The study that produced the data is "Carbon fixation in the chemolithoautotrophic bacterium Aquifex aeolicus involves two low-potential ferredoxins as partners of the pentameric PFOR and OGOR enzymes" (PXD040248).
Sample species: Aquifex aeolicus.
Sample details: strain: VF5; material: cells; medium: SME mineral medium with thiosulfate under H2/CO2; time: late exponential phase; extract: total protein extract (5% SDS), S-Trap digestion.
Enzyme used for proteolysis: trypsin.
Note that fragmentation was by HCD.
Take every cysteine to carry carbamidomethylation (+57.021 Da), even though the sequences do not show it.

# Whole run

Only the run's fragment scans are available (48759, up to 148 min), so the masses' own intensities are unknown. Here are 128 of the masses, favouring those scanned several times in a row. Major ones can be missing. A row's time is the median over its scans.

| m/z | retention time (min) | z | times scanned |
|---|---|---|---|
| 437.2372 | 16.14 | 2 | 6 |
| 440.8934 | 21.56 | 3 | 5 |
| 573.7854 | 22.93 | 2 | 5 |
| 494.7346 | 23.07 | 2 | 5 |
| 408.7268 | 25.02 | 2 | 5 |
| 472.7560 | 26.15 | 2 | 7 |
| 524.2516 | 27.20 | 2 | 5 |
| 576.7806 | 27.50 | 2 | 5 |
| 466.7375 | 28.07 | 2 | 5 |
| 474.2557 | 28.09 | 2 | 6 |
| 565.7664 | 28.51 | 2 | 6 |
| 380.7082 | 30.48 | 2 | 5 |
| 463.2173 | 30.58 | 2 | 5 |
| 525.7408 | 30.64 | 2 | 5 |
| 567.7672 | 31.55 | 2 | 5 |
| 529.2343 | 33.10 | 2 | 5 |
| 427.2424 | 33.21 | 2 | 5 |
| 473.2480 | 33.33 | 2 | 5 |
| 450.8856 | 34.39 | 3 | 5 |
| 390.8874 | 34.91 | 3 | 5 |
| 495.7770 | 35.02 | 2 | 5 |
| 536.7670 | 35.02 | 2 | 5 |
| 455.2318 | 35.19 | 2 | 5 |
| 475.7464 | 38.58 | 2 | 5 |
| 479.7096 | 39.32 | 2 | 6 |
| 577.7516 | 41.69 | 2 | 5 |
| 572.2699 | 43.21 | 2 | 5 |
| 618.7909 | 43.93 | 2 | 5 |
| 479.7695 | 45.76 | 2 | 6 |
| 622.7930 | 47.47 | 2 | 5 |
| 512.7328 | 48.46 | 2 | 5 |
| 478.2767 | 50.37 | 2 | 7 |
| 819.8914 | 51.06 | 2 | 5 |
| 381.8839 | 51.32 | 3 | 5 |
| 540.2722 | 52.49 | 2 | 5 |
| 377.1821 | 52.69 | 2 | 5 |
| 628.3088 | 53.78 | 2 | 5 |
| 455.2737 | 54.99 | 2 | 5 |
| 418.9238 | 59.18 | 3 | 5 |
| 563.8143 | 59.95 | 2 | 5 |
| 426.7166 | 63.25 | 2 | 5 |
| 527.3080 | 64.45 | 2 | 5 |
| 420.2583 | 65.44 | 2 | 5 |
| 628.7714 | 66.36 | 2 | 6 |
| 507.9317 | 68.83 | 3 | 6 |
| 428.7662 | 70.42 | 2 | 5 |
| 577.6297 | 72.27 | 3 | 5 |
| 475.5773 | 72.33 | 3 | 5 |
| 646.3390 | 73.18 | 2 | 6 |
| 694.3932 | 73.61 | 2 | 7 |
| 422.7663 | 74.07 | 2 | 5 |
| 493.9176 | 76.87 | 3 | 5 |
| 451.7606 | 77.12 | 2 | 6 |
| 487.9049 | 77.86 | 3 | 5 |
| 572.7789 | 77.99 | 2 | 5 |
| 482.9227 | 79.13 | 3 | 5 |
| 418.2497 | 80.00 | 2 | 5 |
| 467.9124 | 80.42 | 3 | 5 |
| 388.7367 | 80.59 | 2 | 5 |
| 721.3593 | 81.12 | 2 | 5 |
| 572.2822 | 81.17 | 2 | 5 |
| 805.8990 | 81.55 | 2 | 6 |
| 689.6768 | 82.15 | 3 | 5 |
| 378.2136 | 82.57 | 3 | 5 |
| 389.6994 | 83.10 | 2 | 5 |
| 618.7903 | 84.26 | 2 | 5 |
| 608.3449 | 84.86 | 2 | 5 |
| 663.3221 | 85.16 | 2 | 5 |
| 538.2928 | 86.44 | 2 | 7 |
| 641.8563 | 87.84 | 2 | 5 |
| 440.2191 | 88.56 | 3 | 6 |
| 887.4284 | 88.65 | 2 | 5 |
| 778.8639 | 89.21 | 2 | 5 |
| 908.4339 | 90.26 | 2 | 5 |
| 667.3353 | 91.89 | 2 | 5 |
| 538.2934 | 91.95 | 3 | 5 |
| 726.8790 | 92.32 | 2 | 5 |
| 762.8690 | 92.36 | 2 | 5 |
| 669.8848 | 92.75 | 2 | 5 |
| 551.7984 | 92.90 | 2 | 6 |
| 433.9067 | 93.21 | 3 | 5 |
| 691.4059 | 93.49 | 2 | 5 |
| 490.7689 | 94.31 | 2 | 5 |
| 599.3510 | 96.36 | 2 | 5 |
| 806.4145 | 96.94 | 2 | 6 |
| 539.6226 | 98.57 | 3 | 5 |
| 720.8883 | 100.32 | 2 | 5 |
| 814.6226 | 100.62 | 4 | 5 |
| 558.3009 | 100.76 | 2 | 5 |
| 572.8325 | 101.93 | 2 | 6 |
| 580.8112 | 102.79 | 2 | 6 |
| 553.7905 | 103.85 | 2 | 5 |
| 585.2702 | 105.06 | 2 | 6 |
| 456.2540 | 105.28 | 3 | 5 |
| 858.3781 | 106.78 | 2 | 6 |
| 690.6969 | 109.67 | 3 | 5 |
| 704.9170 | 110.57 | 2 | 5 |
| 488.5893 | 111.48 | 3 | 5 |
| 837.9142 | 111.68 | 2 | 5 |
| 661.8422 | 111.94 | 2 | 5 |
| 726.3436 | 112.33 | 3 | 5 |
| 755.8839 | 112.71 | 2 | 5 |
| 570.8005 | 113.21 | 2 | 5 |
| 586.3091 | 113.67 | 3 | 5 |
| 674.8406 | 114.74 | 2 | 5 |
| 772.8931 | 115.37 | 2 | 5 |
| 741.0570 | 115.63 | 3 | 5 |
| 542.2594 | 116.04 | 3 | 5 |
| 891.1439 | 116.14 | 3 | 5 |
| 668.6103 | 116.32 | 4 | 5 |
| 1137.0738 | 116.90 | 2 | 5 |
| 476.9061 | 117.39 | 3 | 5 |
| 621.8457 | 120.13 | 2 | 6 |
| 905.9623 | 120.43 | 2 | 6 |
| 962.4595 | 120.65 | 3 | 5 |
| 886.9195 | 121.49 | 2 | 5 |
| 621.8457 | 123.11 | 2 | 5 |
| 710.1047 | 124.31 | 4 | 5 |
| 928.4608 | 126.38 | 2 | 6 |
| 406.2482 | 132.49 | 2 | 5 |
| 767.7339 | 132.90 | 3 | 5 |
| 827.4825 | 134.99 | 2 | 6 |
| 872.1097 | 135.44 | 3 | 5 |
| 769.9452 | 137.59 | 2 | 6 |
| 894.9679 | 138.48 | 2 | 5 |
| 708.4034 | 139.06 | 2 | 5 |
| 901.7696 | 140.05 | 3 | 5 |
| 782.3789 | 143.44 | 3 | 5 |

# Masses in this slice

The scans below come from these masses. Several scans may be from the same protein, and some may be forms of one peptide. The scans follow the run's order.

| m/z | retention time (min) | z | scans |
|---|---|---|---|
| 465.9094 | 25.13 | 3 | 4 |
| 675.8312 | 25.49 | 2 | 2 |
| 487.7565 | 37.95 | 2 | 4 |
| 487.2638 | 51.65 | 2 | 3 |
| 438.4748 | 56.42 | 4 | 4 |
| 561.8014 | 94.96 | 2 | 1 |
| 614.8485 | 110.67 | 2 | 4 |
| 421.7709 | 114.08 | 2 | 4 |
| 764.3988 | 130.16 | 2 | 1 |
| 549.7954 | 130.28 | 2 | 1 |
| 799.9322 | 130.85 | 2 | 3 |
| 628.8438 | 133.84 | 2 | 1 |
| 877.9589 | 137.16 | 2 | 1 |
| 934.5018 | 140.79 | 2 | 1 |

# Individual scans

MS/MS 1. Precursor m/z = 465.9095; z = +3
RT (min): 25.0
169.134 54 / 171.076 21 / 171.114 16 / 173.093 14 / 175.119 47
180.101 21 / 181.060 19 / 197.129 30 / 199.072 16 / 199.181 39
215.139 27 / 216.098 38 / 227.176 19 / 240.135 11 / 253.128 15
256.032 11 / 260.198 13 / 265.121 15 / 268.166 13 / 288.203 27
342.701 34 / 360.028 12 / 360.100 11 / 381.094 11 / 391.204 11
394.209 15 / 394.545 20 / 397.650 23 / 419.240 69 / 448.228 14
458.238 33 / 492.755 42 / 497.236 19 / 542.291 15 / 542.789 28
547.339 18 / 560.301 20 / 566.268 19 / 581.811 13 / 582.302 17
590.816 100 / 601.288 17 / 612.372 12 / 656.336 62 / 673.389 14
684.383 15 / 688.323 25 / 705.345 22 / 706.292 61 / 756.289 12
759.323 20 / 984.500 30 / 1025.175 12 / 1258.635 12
Ranked matches:
1. TNPVANDHKPFR - 0.99
From: Porin (aq_1862, O67714)
Fragment assignments:
y1	175.119
b2-NH3	199.072
b2	216.098
internal-PVA	268.166
y5(2+)	342.701
b4-H2O	394.209
y3	419.240
y7-H2O(2+)	448.228
y8(2+)	492.755
internal-PVAND	497.236
y9(2+)	542.291
y4	547.339
y10-H2O(2+)	581.811
y10-NH3(2+)	582.302
y10(2+)	590.816
y8	984.500

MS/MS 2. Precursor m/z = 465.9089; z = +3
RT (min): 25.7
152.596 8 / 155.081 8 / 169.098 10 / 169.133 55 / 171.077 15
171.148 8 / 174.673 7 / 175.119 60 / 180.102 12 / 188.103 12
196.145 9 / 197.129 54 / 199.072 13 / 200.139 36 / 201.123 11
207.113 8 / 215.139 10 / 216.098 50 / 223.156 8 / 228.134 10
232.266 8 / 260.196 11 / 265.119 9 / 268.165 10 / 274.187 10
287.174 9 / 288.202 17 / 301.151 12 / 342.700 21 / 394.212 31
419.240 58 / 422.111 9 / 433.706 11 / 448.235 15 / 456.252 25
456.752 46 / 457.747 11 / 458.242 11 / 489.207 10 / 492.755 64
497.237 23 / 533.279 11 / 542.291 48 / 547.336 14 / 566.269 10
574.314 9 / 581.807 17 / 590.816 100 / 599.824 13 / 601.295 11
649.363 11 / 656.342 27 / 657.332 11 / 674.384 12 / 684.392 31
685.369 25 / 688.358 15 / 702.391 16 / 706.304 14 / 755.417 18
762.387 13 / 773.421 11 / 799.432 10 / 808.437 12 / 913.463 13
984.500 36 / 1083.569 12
The same precursor as scan 1. Shared peaks include that scan's y1, y3, y4, y5(2+), y8, y8(2+), y9(2+) and y10(2+).
Ranked matches:
1. TNPVANDHKPFR - 0.99
From: Porin (aq_1862, O67714)
Fragment assignments:
internal-PV-CO	169.133
y1	175.119
a2	188.103
internal-PV	197.129
b2-NH3	199.072
b2	216.098
internal-PVA	268.165
y5(2+)	342.700
b4-H2O	394.212
y3	419.240
y7-H2O(2+)	448.235
y8(2+)	492.755
internal-PVAND	497.237
y9-H2O(2+)	533.279
y9(2+)	542.291
y4	547.336
y10-H2O(2+)	581.807
y10(2+)	590.816
y5	684.392
y7	913.463
y8	984.500
y9	1083.569

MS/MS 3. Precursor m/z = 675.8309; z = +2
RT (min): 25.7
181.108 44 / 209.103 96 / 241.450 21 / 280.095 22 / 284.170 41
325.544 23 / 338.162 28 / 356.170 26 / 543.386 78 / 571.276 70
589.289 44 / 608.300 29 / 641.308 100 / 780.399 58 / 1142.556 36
Ranked matches:
1. HAFTNPVANDHK - 0.90
From: Porin (aq_1862, O67714)
Fragment assignments:
a2	181.108
b2	209.103
y2	284.170
b3-H2O	338.162
b3	356.170
y7	780.399
y10	1142.556

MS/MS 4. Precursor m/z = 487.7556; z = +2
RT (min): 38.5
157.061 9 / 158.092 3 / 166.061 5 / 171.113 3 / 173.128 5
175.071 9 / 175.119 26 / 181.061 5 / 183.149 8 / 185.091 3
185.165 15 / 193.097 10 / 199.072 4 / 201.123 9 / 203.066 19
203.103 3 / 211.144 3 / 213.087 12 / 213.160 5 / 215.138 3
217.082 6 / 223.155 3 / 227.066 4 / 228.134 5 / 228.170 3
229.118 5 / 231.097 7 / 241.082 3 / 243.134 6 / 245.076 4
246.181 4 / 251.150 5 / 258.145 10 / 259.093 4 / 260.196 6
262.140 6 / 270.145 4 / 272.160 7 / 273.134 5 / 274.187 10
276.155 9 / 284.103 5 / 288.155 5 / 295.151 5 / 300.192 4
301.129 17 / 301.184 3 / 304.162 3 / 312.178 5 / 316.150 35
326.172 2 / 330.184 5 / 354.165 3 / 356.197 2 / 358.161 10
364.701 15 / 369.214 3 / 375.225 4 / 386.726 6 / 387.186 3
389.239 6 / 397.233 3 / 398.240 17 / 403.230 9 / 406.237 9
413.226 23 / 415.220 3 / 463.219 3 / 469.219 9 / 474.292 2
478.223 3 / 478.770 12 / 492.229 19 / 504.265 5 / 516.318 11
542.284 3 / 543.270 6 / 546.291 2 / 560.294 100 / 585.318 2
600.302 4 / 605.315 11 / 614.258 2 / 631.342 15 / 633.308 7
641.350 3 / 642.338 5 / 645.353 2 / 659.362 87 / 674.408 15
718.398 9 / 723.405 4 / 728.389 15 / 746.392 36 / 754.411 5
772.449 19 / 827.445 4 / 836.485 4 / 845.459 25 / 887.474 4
Ranked matches:
1. SDIVFTHR - 0.99
From: Porin (aq_1862, O67714)
Fragment assignments:
y1-NH3	158.092
a2	175.071
y1	175.119
b2	203.066
a3	288.155
y2-NH3	295.151
y2	312.178
b3	316.150
y5(2+)	330.184
y6(2+)	386.726
y3	413.226
b4	415.220
y4-H2O	542.284
y4-NH3	543.270
y4	560.294
y5-H2O	641.350
y5-NH3	642.338
y5	659.362
y6	772.449
y7	887.474

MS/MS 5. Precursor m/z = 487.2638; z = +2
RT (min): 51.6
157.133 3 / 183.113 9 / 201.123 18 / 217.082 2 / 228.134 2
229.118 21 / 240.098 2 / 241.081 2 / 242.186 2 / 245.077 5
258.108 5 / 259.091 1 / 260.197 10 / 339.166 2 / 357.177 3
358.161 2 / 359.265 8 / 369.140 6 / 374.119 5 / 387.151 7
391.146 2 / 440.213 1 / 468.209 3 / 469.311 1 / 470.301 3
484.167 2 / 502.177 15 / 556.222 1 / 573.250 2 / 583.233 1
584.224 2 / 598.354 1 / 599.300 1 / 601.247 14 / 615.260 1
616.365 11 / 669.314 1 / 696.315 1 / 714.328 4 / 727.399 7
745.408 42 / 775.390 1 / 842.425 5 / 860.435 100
Ranked matches:
1. IDEEQVLK - 0.99
From: Porin (aq_1862, O67714)
Fragment assignments:
a2	201.123
internal-DE-CO	217.082
internal-QV	228.134
b2	229.118
internal-EQ-H2O	240.098
internal-EE-H2O	241.081
y2-H2O	242.186
internal-DE	245.077
internal-EQ	258.108
internal-EE	259.091
y2	260.197
internal-EQV-H2O	339.166
internal-EQV	357.177
b3	358.161
y3	359.265
internal-EEQ-H2O	369.140
internal-DEE	374.119
internal-EEQ	387.151
y4-H2O	469.311
y4-NH3	470.301
internal-DEEQ	502.177
y5-H2O	598.354
b5	615.260
y5	616.365
b6-H2O	696.315
b6	714.328
y6-H2O	727.399
y6	745.408
y7-H2O	842.425
y7	860.435

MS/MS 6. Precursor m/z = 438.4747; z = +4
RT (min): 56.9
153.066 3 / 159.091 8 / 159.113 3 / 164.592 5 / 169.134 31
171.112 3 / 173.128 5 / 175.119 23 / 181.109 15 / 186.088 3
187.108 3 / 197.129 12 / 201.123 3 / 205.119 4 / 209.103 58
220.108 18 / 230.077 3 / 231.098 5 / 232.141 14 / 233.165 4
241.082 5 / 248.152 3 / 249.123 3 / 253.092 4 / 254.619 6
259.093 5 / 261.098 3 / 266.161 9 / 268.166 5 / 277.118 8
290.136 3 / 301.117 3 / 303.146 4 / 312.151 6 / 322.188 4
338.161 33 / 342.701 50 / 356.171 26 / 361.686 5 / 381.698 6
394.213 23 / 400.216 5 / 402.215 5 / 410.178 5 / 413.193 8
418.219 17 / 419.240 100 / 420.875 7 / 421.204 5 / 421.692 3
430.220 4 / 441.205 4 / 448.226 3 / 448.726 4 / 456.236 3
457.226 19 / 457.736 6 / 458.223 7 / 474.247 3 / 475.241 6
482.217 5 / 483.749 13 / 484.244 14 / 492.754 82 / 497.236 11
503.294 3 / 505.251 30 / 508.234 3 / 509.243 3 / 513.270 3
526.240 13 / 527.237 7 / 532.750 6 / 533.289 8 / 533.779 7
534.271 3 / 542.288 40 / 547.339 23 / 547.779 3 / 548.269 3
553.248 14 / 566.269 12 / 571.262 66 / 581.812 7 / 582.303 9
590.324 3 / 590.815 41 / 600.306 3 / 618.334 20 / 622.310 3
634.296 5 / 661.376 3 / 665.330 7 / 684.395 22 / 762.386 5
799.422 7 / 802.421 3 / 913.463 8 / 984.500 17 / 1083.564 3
Compared with scan 1, this peptide measures about 355.16 Da heavier. Shared peaks include that scan's y1, y3, y4, y5(2+), y8, y8(2+), y9(2+) and y10(2+). Moved by the same mass: scan 1's b2 to 571.262 (b5 here).
Ranked matches:
1. HAFTNPVANDHKPFR - 0.99
From: Porin (aq_1862, O67714)
Fragment assignments:
internal-PV-CO	169.134
internal-VA	171.112
y1	175.119
a2	181.109
internal-AN	186.088
internal-PV	197.129
b2	209.103
b4-H2O(2+)	220.108
internal-ND	230.077
internal-FT	249.123
internal-DH	253.092
internal-HK	266.161
internal-PVA	268.166
internal-AND	301.117
y2	322.188
b3-H2O	338.161
y5(2+)	342.701
b3	356.171
y10(3+)	394.213
y6(2+)	400.216
y3-NH3	402.215
y3	419.240
y7-H2O(2+)	448.226
y7-NH3(2+)	448.726
y8-H2O(2+)	483.749
y8-NH3(2+)	484.244
y8(2+)	492.754
internal-PVAND	497.236
y9-H2O(2+)	533.289
y9-NH3(2+)	533.779
y9(2+)	542.288
y4	547.339
b5-H2O	553.248
b5	571.262
y10-H2O(2+)	581.812
y10-NH3(2+)	582.303
y10(2+)	590.815
internal-PVANDH	634.296
y5	684.395
y6	799.422
y7	913.463
y8	984.500
y9	1083.564

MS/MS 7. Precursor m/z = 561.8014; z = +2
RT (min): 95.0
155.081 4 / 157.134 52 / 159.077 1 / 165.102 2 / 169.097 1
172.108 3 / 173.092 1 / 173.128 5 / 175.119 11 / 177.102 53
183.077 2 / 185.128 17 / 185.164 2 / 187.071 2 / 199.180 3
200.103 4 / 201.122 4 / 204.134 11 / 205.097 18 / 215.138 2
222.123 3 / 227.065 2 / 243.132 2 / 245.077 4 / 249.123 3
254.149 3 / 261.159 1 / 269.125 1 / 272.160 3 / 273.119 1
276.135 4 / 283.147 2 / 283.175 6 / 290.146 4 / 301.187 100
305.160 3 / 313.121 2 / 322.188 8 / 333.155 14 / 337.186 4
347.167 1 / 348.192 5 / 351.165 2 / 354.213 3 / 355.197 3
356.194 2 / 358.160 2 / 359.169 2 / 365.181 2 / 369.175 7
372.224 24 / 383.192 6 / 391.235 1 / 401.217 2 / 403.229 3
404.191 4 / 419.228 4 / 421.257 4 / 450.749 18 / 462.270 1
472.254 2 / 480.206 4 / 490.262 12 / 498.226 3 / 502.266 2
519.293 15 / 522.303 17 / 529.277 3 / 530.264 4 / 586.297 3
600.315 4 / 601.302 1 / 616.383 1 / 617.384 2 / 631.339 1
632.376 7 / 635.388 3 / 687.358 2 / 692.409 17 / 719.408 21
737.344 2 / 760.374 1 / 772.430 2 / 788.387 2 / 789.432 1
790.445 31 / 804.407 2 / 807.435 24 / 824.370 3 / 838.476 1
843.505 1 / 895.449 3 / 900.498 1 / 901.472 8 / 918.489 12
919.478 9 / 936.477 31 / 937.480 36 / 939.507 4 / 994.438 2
Ranked matches:
1. GFQASLFAPGK - 0.99
From: Porin (aq_1862, O67714)
Fragment assignments:
internal-PG	155.081
internal-AS	159.077
internal-AP	169.097
internal-QA-CO	172.108
internal-SL-CO	173.128
a2	177.102
internal-QA	200.103
internal-SL	201.122
y2	204.134
b2	205.097
internal-ASL-H2O	254.149
internal-LF	261.159
internal-ASL	272.160
internal-FQ	276.135
y3-H2O	283.175
y3	301.187
a3	305.160
b3	333.155
internal-SLF	348.192
y4-H2O	354.213
y4-NH3	355.197
y4	372.224
b4	404.191
internal-ASLF	419.228
y9-H2O(2+)	450.749
y5-NH3	502.266
y5	519.293
b6-H2O	586.297
y6	632.376
y7	719.408
y8-H2O	772.430
y8	790.445
b8-H2O	804.407
y9-H2O	900.498

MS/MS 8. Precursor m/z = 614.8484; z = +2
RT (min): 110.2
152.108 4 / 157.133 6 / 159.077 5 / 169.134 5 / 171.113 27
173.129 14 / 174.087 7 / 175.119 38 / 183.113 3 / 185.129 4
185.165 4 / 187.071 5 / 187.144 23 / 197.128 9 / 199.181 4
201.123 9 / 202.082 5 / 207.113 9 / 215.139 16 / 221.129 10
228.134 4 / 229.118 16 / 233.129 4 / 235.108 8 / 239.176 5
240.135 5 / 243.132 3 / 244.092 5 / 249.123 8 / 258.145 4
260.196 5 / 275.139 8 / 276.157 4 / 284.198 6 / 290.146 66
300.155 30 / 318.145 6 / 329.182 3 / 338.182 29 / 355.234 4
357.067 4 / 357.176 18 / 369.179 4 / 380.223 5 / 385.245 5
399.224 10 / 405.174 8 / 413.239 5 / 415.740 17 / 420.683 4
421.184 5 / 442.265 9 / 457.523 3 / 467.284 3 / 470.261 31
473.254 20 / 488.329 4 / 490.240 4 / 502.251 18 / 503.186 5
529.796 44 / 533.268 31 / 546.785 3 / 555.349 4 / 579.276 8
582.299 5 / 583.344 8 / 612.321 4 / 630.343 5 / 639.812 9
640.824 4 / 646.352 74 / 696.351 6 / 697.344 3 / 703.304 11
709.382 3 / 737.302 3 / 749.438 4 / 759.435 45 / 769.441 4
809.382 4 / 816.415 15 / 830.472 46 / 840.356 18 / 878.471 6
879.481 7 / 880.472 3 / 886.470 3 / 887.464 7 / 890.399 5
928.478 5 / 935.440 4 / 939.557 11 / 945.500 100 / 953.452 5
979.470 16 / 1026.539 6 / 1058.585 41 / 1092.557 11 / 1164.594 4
Ranked matches:
1. GIIDAIIKDDR - 0.99
From: Porin (aq_1862, O67714)
Fragment assignments:
internal-AI-CO	157.133
internal-DA-CO	159.077
b2	171.113
y1	175.119
internal-AI	185.129
internal-DA	187.071
internal-ID-CO	201.123
internal-ID	229.118
b3	284.198
y2	290.146
internal-IDA	300.155
y6(2+)	380.223
b4	399.224
y3	405.174
internal-IIDA	413.239
y7(2+)	415.740
a5	442.265
b5	470.261
y8(2+)	473.254
y9(2+)	529.796
y4	533.268
a6	555.349
b6	583.344
y5	646.352
y6	759.435
y7	830.472
y8-NH3	928.478
b9	939.557
y8	945.500
y9	1058.585

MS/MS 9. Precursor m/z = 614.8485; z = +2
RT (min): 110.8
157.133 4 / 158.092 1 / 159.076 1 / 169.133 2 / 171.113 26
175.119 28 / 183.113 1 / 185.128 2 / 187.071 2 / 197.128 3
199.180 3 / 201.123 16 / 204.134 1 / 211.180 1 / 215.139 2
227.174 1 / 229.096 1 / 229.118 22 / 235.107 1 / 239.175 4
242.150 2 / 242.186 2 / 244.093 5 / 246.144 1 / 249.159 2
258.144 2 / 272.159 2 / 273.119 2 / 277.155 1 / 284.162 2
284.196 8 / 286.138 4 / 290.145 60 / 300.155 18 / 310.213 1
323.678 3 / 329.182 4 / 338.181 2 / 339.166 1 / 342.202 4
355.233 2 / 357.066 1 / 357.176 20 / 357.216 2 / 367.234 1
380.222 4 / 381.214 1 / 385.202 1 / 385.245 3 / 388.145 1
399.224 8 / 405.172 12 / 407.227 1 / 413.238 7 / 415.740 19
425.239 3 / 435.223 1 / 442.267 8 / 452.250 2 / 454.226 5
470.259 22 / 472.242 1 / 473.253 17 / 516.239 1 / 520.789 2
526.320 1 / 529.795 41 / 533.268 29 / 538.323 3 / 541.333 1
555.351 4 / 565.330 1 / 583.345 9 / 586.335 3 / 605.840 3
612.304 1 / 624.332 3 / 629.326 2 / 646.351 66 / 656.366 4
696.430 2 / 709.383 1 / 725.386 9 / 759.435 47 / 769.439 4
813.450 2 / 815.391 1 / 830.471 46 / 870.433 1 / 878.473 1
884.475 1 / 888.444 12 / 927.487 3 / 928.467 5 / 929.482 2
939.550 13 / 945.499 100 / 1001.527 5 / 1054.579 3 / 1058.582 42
Same precursor as scan 8. Recurring here: scan 8's y6, y6(2+), y7, y7(2+), y8, y8(2+), y9 and y9(2+).
Ranked matches:
1. GIIDAIIKDDR - 0.99
From: Porin (aq_1862, O67714)
Fragment assignments:
internal-AI-CO	157.133
y1-NH3	158.092
internal-DA-CO	159.076
b2	171.113
y1	175.119
internal-AI	185.128
internal-DA	187.071
internal-II-CO	199.180
internal-ID-CO	201.123
internal-II	227.174
internal-ID	229.118
internal-IK	242.186
y2-NH3	273.119
b3	284.196
y2	290.145
internal-IDA	300.155
y5(2+)	323.678
internal-IID	342.202
y6(2+)	380.222
b4-H2O	381.214
y3-NH3	388.145
b4	399.224
y3	405.172
y7-NH3(2+)	407.227
internal-IIDA	413.238
y7(2+)	415.740
a5	442.267
b5-H2O	452.250
b5	470.259
internal-IKDD	472.242
y8(2+)	473.253
y4-NH3	516.239
y9-H2O(2+)	520.789
y9(2+)	529.795
y4	533.268
a6	555.351
b6-H2O	565.330
b6	583.345
y10(2+)	586.335
parent-H2O(2+)	605.840
y5-NH3	629.326
y5	646.351
b7	696.430
y6	759.435
y7-NH3	813.450
y7	830.471
y8-H2O	927.487
y8-NH3	928.467
b9	939.550
y8	945.499
b10	1054.579
y9	1058.582

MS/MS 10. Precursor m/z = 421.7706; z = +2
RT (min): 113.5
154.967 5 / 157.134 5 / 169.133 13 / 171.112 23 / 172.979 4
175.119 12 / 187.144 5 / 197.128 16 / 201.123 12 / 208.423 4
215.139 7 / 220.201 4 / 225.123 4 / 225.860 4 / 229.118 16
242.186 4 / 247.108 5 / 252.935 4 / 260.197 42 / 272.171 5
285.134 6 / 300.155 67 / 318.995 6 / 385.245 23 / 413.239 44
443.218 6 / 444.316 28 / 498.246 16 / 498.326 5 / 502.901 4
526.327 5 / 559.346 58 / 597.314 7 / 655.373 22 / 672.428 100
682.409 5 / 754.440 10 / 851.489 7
Compared with scan 8, the neutral mass is about 386.16 Da lighter. Recurring here: that scan's b2. Shifted by that mass: scan 8's y5 to 260.197 (y2 here), y7 to 444.316 (y4 here), y8 to 559.346 (y5 here), y9 to 672.428 (y6 here).
Ranked matches:
1. GIIDAIIK - 0.98
From: Porin (aq_1862, O67714)
Fragment assignments:
b2	171.112
internal-ID-CO	201.123
internal-ID	229.118
y2-H2O	242.186
y2	260.197
internal-IDA	300.155
internal-IIDA	413.239
y4	444.316
y5	559.346
y6	672.428

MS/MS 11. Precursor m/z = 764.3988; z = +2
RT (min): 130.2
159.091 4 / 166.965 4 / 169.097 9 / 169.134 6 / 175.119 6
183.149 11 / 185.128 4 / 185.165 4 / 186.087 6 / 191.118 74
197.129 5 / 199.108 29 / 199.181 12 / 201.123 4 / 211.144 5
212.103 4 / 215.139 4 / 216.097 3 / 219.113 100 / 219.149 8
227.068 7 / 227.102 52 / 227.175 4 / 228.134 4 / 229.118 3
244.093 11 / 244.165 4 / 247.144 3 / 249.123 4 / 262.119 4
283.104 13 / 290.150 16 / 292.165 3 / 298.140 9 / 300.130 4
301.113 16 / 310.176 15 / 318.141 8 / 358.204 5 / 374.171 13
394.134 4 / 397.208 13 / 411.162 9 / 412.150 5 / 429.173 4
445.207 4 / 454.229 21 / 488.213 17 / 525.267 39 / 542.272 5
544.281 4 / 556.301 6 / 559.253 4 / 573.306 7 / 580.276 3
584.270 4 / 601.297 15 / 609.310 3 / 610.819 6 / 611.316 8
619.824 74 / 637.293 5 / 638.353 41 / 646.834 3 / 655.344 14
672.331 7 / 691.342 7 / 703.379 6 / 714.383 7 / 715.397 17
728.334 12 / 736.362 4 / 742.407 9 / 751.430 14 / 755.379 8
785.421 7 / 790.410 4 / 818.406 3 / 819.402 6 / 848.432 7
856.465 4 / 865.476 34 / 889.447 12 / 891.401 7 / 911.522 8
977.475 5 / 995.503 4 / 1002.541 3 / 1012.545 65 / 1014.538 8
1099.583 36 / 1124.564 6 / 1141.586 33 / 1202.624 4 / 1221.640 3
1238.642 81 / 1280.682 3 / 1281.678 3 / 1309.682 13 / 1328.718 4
Ranked matches:
1. AFAPEFNIIAGSYK - 0.99
From: Porin (aq_1862, O67714)
Fragment assignments:
internal-AP	169.097
internal-IA	185.128
a2	191.118
internal-PE-CO	199.108
internal-II-CO	199.181
internal-AGS	216.097
b2	219.113
internal-PE	227.102
internal-II	227.175
internal-NI	228.134
internal-FN	262.119
b3	290.150
y2-H2O	292.165
internal-APE	298.140
y2	310.176
internal-PEF	374.171
y3	397.208
internal-FAPE	445.207
y4	454.229
internal-PEFN	488.213
y5	525.267
internal-PEFNI	601.297
y11-H2O(2+)	610.819
y11-NH3(2+)	611.316
y11(2+)	619.824
y6	638.353
y12-NH3(2+)	646.834
y12(2+)	655.344
internal-PEFNII	714.383
y7	751.430
y8	865.476
y9	1012.545
y10-NH3	1124.564
y10	1141.586
y11	1238.642
y12	1309.682

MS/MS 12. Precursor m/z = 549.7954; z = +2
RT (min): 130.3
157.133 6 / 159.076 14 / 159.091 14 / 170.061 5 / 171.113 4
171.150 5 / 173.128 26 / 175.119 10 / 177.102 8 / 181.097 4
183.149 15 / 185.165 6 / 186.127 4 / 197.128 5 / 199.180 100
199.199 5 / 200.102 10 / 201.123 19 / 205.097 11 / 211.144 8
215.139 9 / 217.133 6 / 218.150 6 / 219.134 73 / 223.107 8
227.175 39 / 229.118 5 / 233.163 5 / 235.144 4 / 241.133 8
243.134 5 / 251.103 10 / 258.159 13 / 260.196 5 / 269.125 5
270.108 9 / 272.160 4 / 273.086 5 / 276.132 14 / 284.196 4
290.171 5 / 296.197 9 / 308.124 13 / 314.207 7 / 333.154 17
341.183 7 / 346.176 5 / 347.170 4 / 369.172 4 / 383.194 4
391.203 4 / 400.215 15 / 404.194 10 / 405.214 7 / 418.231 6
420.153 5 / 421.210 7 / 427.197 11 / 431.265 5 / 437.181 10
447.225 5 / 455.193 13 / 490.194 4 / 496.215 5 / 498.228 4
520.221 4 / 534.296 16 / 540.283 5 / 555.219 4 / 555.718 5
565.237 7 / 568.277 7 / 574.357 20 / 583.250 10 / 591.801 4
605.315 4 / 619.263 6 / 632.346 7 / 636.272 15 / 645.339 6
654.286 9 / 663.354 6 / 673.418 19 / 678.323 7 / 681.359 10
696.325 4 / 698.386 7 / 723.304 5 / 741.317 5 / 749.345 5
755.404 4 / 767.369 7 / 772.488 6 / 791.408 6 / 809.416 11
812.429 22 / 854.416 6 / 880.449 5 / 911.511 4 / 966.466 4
Ranked matches:
1. IISYGFQASL - 0.99
From: Porin (aq_1862, O67714)
Fragment assignments:
a2	199.180
y2-H2O	201.123
y2	219.134
b2	227.175
y3-H2O	272.160
y3	290.171
b3-H2O	296.197
internal-SYG	308.124
b3	314.207
internal-GFQ	333.154
internal-FQA	347.170
y4-H2O	400.215
internal-GFQA	404.194
y4	418.231
internal-ISYG	421.210
internal-SYGF	455.193
internal-YGFQ	496.215
b5	534.296
b6-H2O	663.354
b6	681.359
y7-H2O	767.369
b7-H2O	791.408
b7	809.416
b8	880.449

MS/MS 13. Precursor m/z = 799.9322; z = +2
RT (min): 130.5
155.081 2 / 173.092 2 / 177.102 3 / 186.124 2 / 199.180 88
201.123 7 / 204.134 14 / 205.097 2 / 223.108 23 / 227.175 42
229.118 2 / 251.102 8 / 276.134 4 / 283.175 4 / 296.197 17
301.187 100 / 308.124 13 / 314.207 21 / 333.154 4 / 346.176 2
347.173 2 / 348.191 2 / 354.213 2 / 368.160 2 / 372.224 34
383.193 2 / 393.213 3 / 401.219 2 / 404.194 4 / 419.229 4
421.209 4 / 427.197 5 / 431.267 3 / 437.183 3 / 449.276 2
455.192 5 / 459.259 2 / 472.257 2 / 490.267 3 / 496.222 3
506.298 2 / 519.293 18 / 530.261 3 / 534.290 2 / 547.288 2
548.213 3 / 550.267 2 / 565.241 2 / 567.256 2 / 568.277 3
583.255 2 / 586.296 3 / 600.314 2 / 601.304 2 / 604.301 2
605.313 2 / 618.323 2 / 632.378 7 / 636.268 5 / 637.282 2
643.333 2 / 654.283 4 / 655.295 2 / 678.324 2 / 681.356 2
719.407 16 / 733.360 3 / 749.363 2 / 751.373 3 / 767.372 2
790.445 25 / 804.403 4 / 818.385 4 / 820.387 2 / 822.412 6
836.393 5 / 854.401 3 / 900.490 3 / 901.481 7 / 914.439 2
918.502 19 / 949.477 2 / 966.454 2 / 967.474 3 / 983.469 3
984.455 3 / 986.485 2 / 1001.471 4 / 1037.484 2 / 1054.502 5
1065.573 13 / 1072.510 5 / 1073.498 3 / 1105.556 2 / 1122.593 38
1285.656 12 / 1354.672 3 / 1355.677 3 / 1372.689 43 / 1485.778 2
Relative to scan 7, this peptide measures about 476.26 Da heavier. Recurring here: scan 7's y2, y3, y4, y5, y6, y7 and y8. Moved by the same mass: that scan's b2 to 681.356 (b6 here).
Ranked matches:
1. IISYGFQASLFAPGK - 0.99
From: Porin (aq_1862, O67714)
Fragment assignments:
internal-PG	155.081
internal-GF-CO	177.102
y2-H2O	186.124
a2	199.180
internal-IS	201.123
y2	204.134
internal-GF	205.097
internal-SY-CO	223.108
b2	227.175
internal-SY	251.102
internal-FQ	276.134
y3-H2O	283.175
b3-H2O	296.197
y3	301.187
internal-SYG	308.124
b3	314.207
internal-GFQ	333.154
internal-FQA	347.173
internal-SLF	348.191
y4-H2O	354.213
internal-YGF	368.160
y4	372.224
internal-GFQA	404.194
internal-ASLF	419.229
internal-ISYG	421.209
internal-SYGF	455.192
b4-H2O	459.259
internal-YGFQ	496.222
a5	506.298
y5	519.293
b5	534.290
y6	632.378
y12(2+)	643.333
b6	681.356
y7	719.407
y8	790.445
y9-H2O	900.490
y9-NH3	901.481
y9	918.502
b9-H2O	949.477
y10	1065.573
y11	1122.593
y12	1285.656
y13-H2O	1354.672
y13-H2O iso1	1355.677
y13	1372.689
y14	1485.778

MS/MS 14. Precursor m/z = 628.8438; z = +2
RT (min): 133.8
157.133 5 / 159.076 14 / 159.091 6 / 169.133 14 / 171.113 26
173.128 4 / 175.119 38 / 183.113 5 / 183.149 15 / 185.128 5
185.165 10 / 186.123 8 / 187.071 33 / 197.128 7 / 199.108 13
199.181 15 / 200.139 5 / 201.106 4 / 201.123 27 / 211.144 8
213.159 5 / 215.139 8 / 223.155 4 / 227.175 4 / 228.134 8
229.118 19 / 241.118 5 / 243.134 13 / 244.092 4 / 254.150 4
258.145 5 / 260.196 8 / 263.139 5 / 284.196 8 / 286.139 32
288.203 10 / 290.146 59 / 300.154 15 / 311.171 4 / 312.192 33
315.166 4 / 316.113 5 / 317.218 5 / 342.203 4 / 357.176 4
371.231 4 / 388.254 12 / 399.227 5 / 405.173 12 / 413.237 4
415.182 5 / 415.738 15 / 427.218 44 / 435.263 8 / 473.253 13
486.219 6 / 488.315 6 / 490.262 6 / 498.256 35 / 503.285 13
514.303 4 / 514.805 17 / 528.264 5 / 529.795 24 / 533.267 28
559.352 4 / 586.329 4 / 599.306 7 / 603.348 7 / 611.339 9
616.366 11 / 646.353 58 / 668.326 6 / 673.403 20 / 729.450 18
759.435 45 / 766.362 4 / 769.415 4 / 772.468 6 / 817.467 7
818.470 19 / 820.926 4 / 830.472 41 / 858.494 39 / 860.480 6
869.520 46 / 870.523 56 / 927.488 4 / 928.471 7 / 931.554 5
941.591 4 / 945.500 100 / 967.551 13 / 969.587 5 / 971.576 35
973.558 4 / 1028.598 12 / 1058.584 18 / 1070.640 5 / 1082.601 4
Compared with scan 9, this peptide measures about 27.99 Da heavier. The peaks in common include scan 9's y5, y6, y7, y7(2+), y8, y8(2+), y9 and y9(2+). Shifted by that mass: scan 9's b2 to 199.108, b3 to 312.192, b4 to 427.218, b5 to 498.256, b6 to 611.339.
Ranked matches:
1. [+27.9949]-GIIDAIIKDDR - 0.90
From: Porin (aq_1862, O67714)
Fragment assignments:
internal-AI-CO	157.133
internal-DA-CO	159.076
a2	171.113
y1	175.119
internal-AI	185.128
internal-DA	187.071
b2	199.108
internal-II-CO	199.181
internal-ID-CO	201.123
internal-II	227.175
internal-ID	229.118
a3	284.196
y2	290.146
internal-IDA	300.154
b3	312.192
y5-NH3(2+)	315.166
internal-IID	342.203
y3	405.173
internal-IIDA	413.237
y7(2+)	415.738
b4	427.218
y8(2+)	473.253
b5	498.256
y9(2+)	529.795
y4	533.267
b6	611.339
y5	646.353
y6	759.435
y7	830.472
y8-H2O	927.488
y8-NH3	928.471
y8	945.500
b9	967.551
y9	1058.584

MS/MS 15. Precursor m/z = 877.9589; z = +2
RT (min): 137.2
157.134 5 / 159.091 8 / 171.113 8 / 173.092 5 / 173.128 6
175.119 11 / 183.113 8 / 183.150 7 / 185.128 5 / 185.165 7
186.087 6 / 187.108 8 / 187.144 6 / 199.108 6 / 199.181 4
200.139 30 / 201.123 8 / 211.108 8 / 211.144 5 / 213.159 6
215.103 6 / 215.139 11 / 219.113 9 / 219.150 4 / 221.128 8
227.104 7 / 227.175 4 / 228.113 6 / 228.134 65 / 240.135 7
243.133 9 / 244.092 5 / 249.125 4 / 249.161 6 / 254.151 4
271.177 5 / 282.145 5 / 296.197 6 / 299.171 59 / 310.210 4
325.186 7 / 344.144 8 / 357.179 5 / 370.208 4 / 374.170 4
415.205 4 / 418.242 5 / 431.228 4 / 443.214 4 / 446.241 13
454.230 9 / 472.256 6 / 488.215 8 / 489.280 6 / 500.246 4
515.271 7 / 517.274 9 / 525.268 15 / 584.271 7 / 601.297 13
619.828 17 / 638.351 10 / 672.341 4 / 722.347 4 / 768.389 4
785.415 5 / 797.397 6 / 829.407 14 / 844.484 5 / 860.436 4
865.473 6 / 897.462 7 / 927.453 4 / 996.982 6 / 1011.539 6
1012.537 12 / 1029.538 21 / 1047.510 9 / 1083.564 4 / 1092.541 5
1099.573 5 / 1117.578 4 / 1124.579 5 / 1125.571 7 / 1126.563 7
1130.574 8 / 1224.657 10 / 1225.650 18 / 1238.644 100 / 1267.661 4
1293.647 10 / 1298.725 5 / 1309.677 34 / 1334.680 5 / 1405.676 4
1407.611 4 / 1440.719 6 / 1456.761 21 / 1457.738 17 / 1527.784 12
Compared with scan 11, this peptide measures about 227.12 Da heavier. The peaks in common include scan 11's y4, y5, y6, y8, y9, y11, y11(2+) and y12. Moved by the same mass: that scan's b2 to 446.241 (b4 here), b3 to 517.274 (b5 here).
Ranked matches:
1. NLAFAPEFNIIAGSYK - 0.99
From: Porin (aq_1862, O67714)
Fragment assignments:
internal-LA-CO	157.134
internal-LA	185.128
internal-PE-CO	199.108
internal-II-CO	199.181
a2	200.139
b2-NH3	211.108
internal-AF	219.113
internal-PE	227.104
internal-II	227.175
b2	228.134
a3	271.177
b3-NH3	282.145
b3	299.171
internal-PEF	374.170
a4	418.242
b4	446.241
y4	454.230
internal-PEFN	488.215
a5	489.280
b5-NH3	500.246
b5	517.274
y5	525.268
internal-PEFNI	601.297
y11(2+)	619.828
y6	638.351
y8	865.473
y9	1012.537
b10	1117.578
y11	1238.644
y12	1309.677
y13	1456.761
y14	1527.784

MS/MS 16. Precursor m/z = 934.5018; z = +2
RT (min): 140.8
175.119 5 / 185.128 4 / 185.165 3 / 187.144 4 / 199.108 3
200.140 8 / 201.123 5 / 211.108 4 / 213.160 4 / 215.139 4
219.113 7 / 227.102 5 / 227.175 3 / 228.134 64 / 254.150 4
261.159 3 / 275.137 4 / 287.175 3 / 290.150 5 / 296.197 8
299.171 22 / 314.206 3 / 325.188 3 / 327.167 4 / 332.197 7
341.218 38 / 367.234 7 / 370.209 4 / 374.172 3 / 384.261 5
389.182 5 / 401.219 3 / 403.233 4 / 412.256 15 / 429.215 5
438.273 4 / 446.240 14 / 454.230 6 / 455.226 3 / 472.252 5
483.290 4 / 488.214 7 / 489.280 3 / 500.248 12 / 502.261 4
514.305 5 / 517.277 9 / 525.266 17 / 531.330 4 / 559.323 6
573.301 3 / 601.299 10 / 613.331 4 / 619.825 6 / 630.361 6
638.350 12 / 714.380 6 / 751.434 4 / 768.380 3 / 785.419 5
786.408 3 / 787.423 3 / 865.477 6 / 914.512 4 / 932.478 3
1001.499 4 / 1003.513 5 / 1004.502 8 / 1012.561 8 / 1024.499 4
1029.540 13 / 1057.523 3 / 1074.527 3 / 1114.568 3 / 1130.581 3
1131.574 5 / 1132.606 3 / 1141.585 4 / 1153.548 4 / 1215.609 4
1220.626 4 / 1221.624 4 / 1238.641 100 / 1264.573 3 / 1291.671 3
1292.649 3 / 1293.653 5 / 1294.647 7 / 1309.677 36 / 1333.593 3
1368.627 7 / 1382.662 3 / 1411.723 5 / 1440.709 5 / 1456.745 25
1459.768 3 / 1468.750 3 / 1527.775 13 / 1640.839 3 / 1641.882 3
Compared with scan 15, the neutral mass is about 113.09 Da heavier. Recurring here: scan 15's y5, y6, y8, y11, y11(2+), y12, y13 and y14. Moved by the same mass: that scan's b2 to 341.218 (b3 here), b3 to 412.256 (b4 here), b4 to 559.323 (b5 here), b5 to 630.361 (b6 here).
Ranked matches:
1. INLAFAPEFNIIAGSYK - 0.99
From: Porin (aq_1862, O67714)
Fragment assignments:
internal-LA	185.128
internal-PE-CO	199.108
a2	200.140
b2-NH3	211.108
internal-AF	219.113
internal-PE	227.102
internal-II	227.175
b2	228.134
internal-AFA	290.150
internal-NLA	299.171
internal-LAF	332.197
b3	341.218
internal-PEF	374.172
a4	384.261
internal-LAFA	403.233
b4	412.256
internal-NLAF	446.240
y4	454.230
internal-PEFN	488.214
y5	525.266
a5	531.330
b5	559.323
internal-PEFNI	601.299
b6-NH3	613.331
y11(2+)	619.825
b6	630.361
y6	638.350
internal-PEFNII	714.380
y7	751.434
y8	865.477
y10	1141.585
y11-H2O	1220.626
y11-NH3	1221.624
y11	1238.641
y12-H2O	1291.671
y12-NH3	1292.649
y12	1309.677
y13	1456.745
y14	1527.775

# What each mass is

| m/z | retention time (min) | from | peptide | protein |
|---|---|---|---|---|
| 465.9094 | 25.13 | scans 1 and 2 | TNPVANDHKPFR | Porin (O67714) |
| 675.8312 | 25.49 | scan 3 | HAFTNPVANDHK | Porin (O67714) |
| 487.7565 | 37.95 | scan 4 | SDIVFTHR | Porin (O67714) |
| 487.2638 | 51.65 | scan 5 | IDEEQVLK | Porin (O67714) |
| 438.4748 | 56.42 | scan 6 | HAFTNPVANDHKPFR | Porin (O67714) |
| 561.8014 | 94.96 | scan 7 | GFQASLFAPGK | Porin (O67714) |
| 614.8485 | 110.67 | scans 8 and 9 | GIIDAIIKDDR | Porin (O67714) |
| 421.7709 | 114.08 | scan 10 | GIIDAIIK | Porin (O67714) |
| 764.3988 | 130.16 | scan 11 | AFAPEFNIIAGSYK | Porin (O67714) |
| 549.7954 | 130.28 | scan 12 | IISYGFQASL | Porin (O67714) |
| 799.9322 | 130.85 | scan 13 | IISYGFQASLFAPGK | Porin (O67714) |
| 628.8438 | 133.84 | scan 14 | [+27.9949]-GIIDAIIKDDR | Porin (O67714) |
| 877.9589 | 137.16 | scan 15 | NLAFAPEFNIIAGSYK | Porin (O67714) |
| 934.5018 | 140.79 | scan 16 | INLAFAPEFNIIAGSYK | Porin (O67714) |

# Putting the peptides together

- Scans 1, 2, 3, 4, 5, 6, 7, 8, 9, 10, 11, 12, 13, 14, 15 and 16: 13 peptides of Porin (aq_1862, O67714). These scans cover residues 28-35, 40-50, 60-67, 80-94, 105-121 and 152-166 of its 385 residues.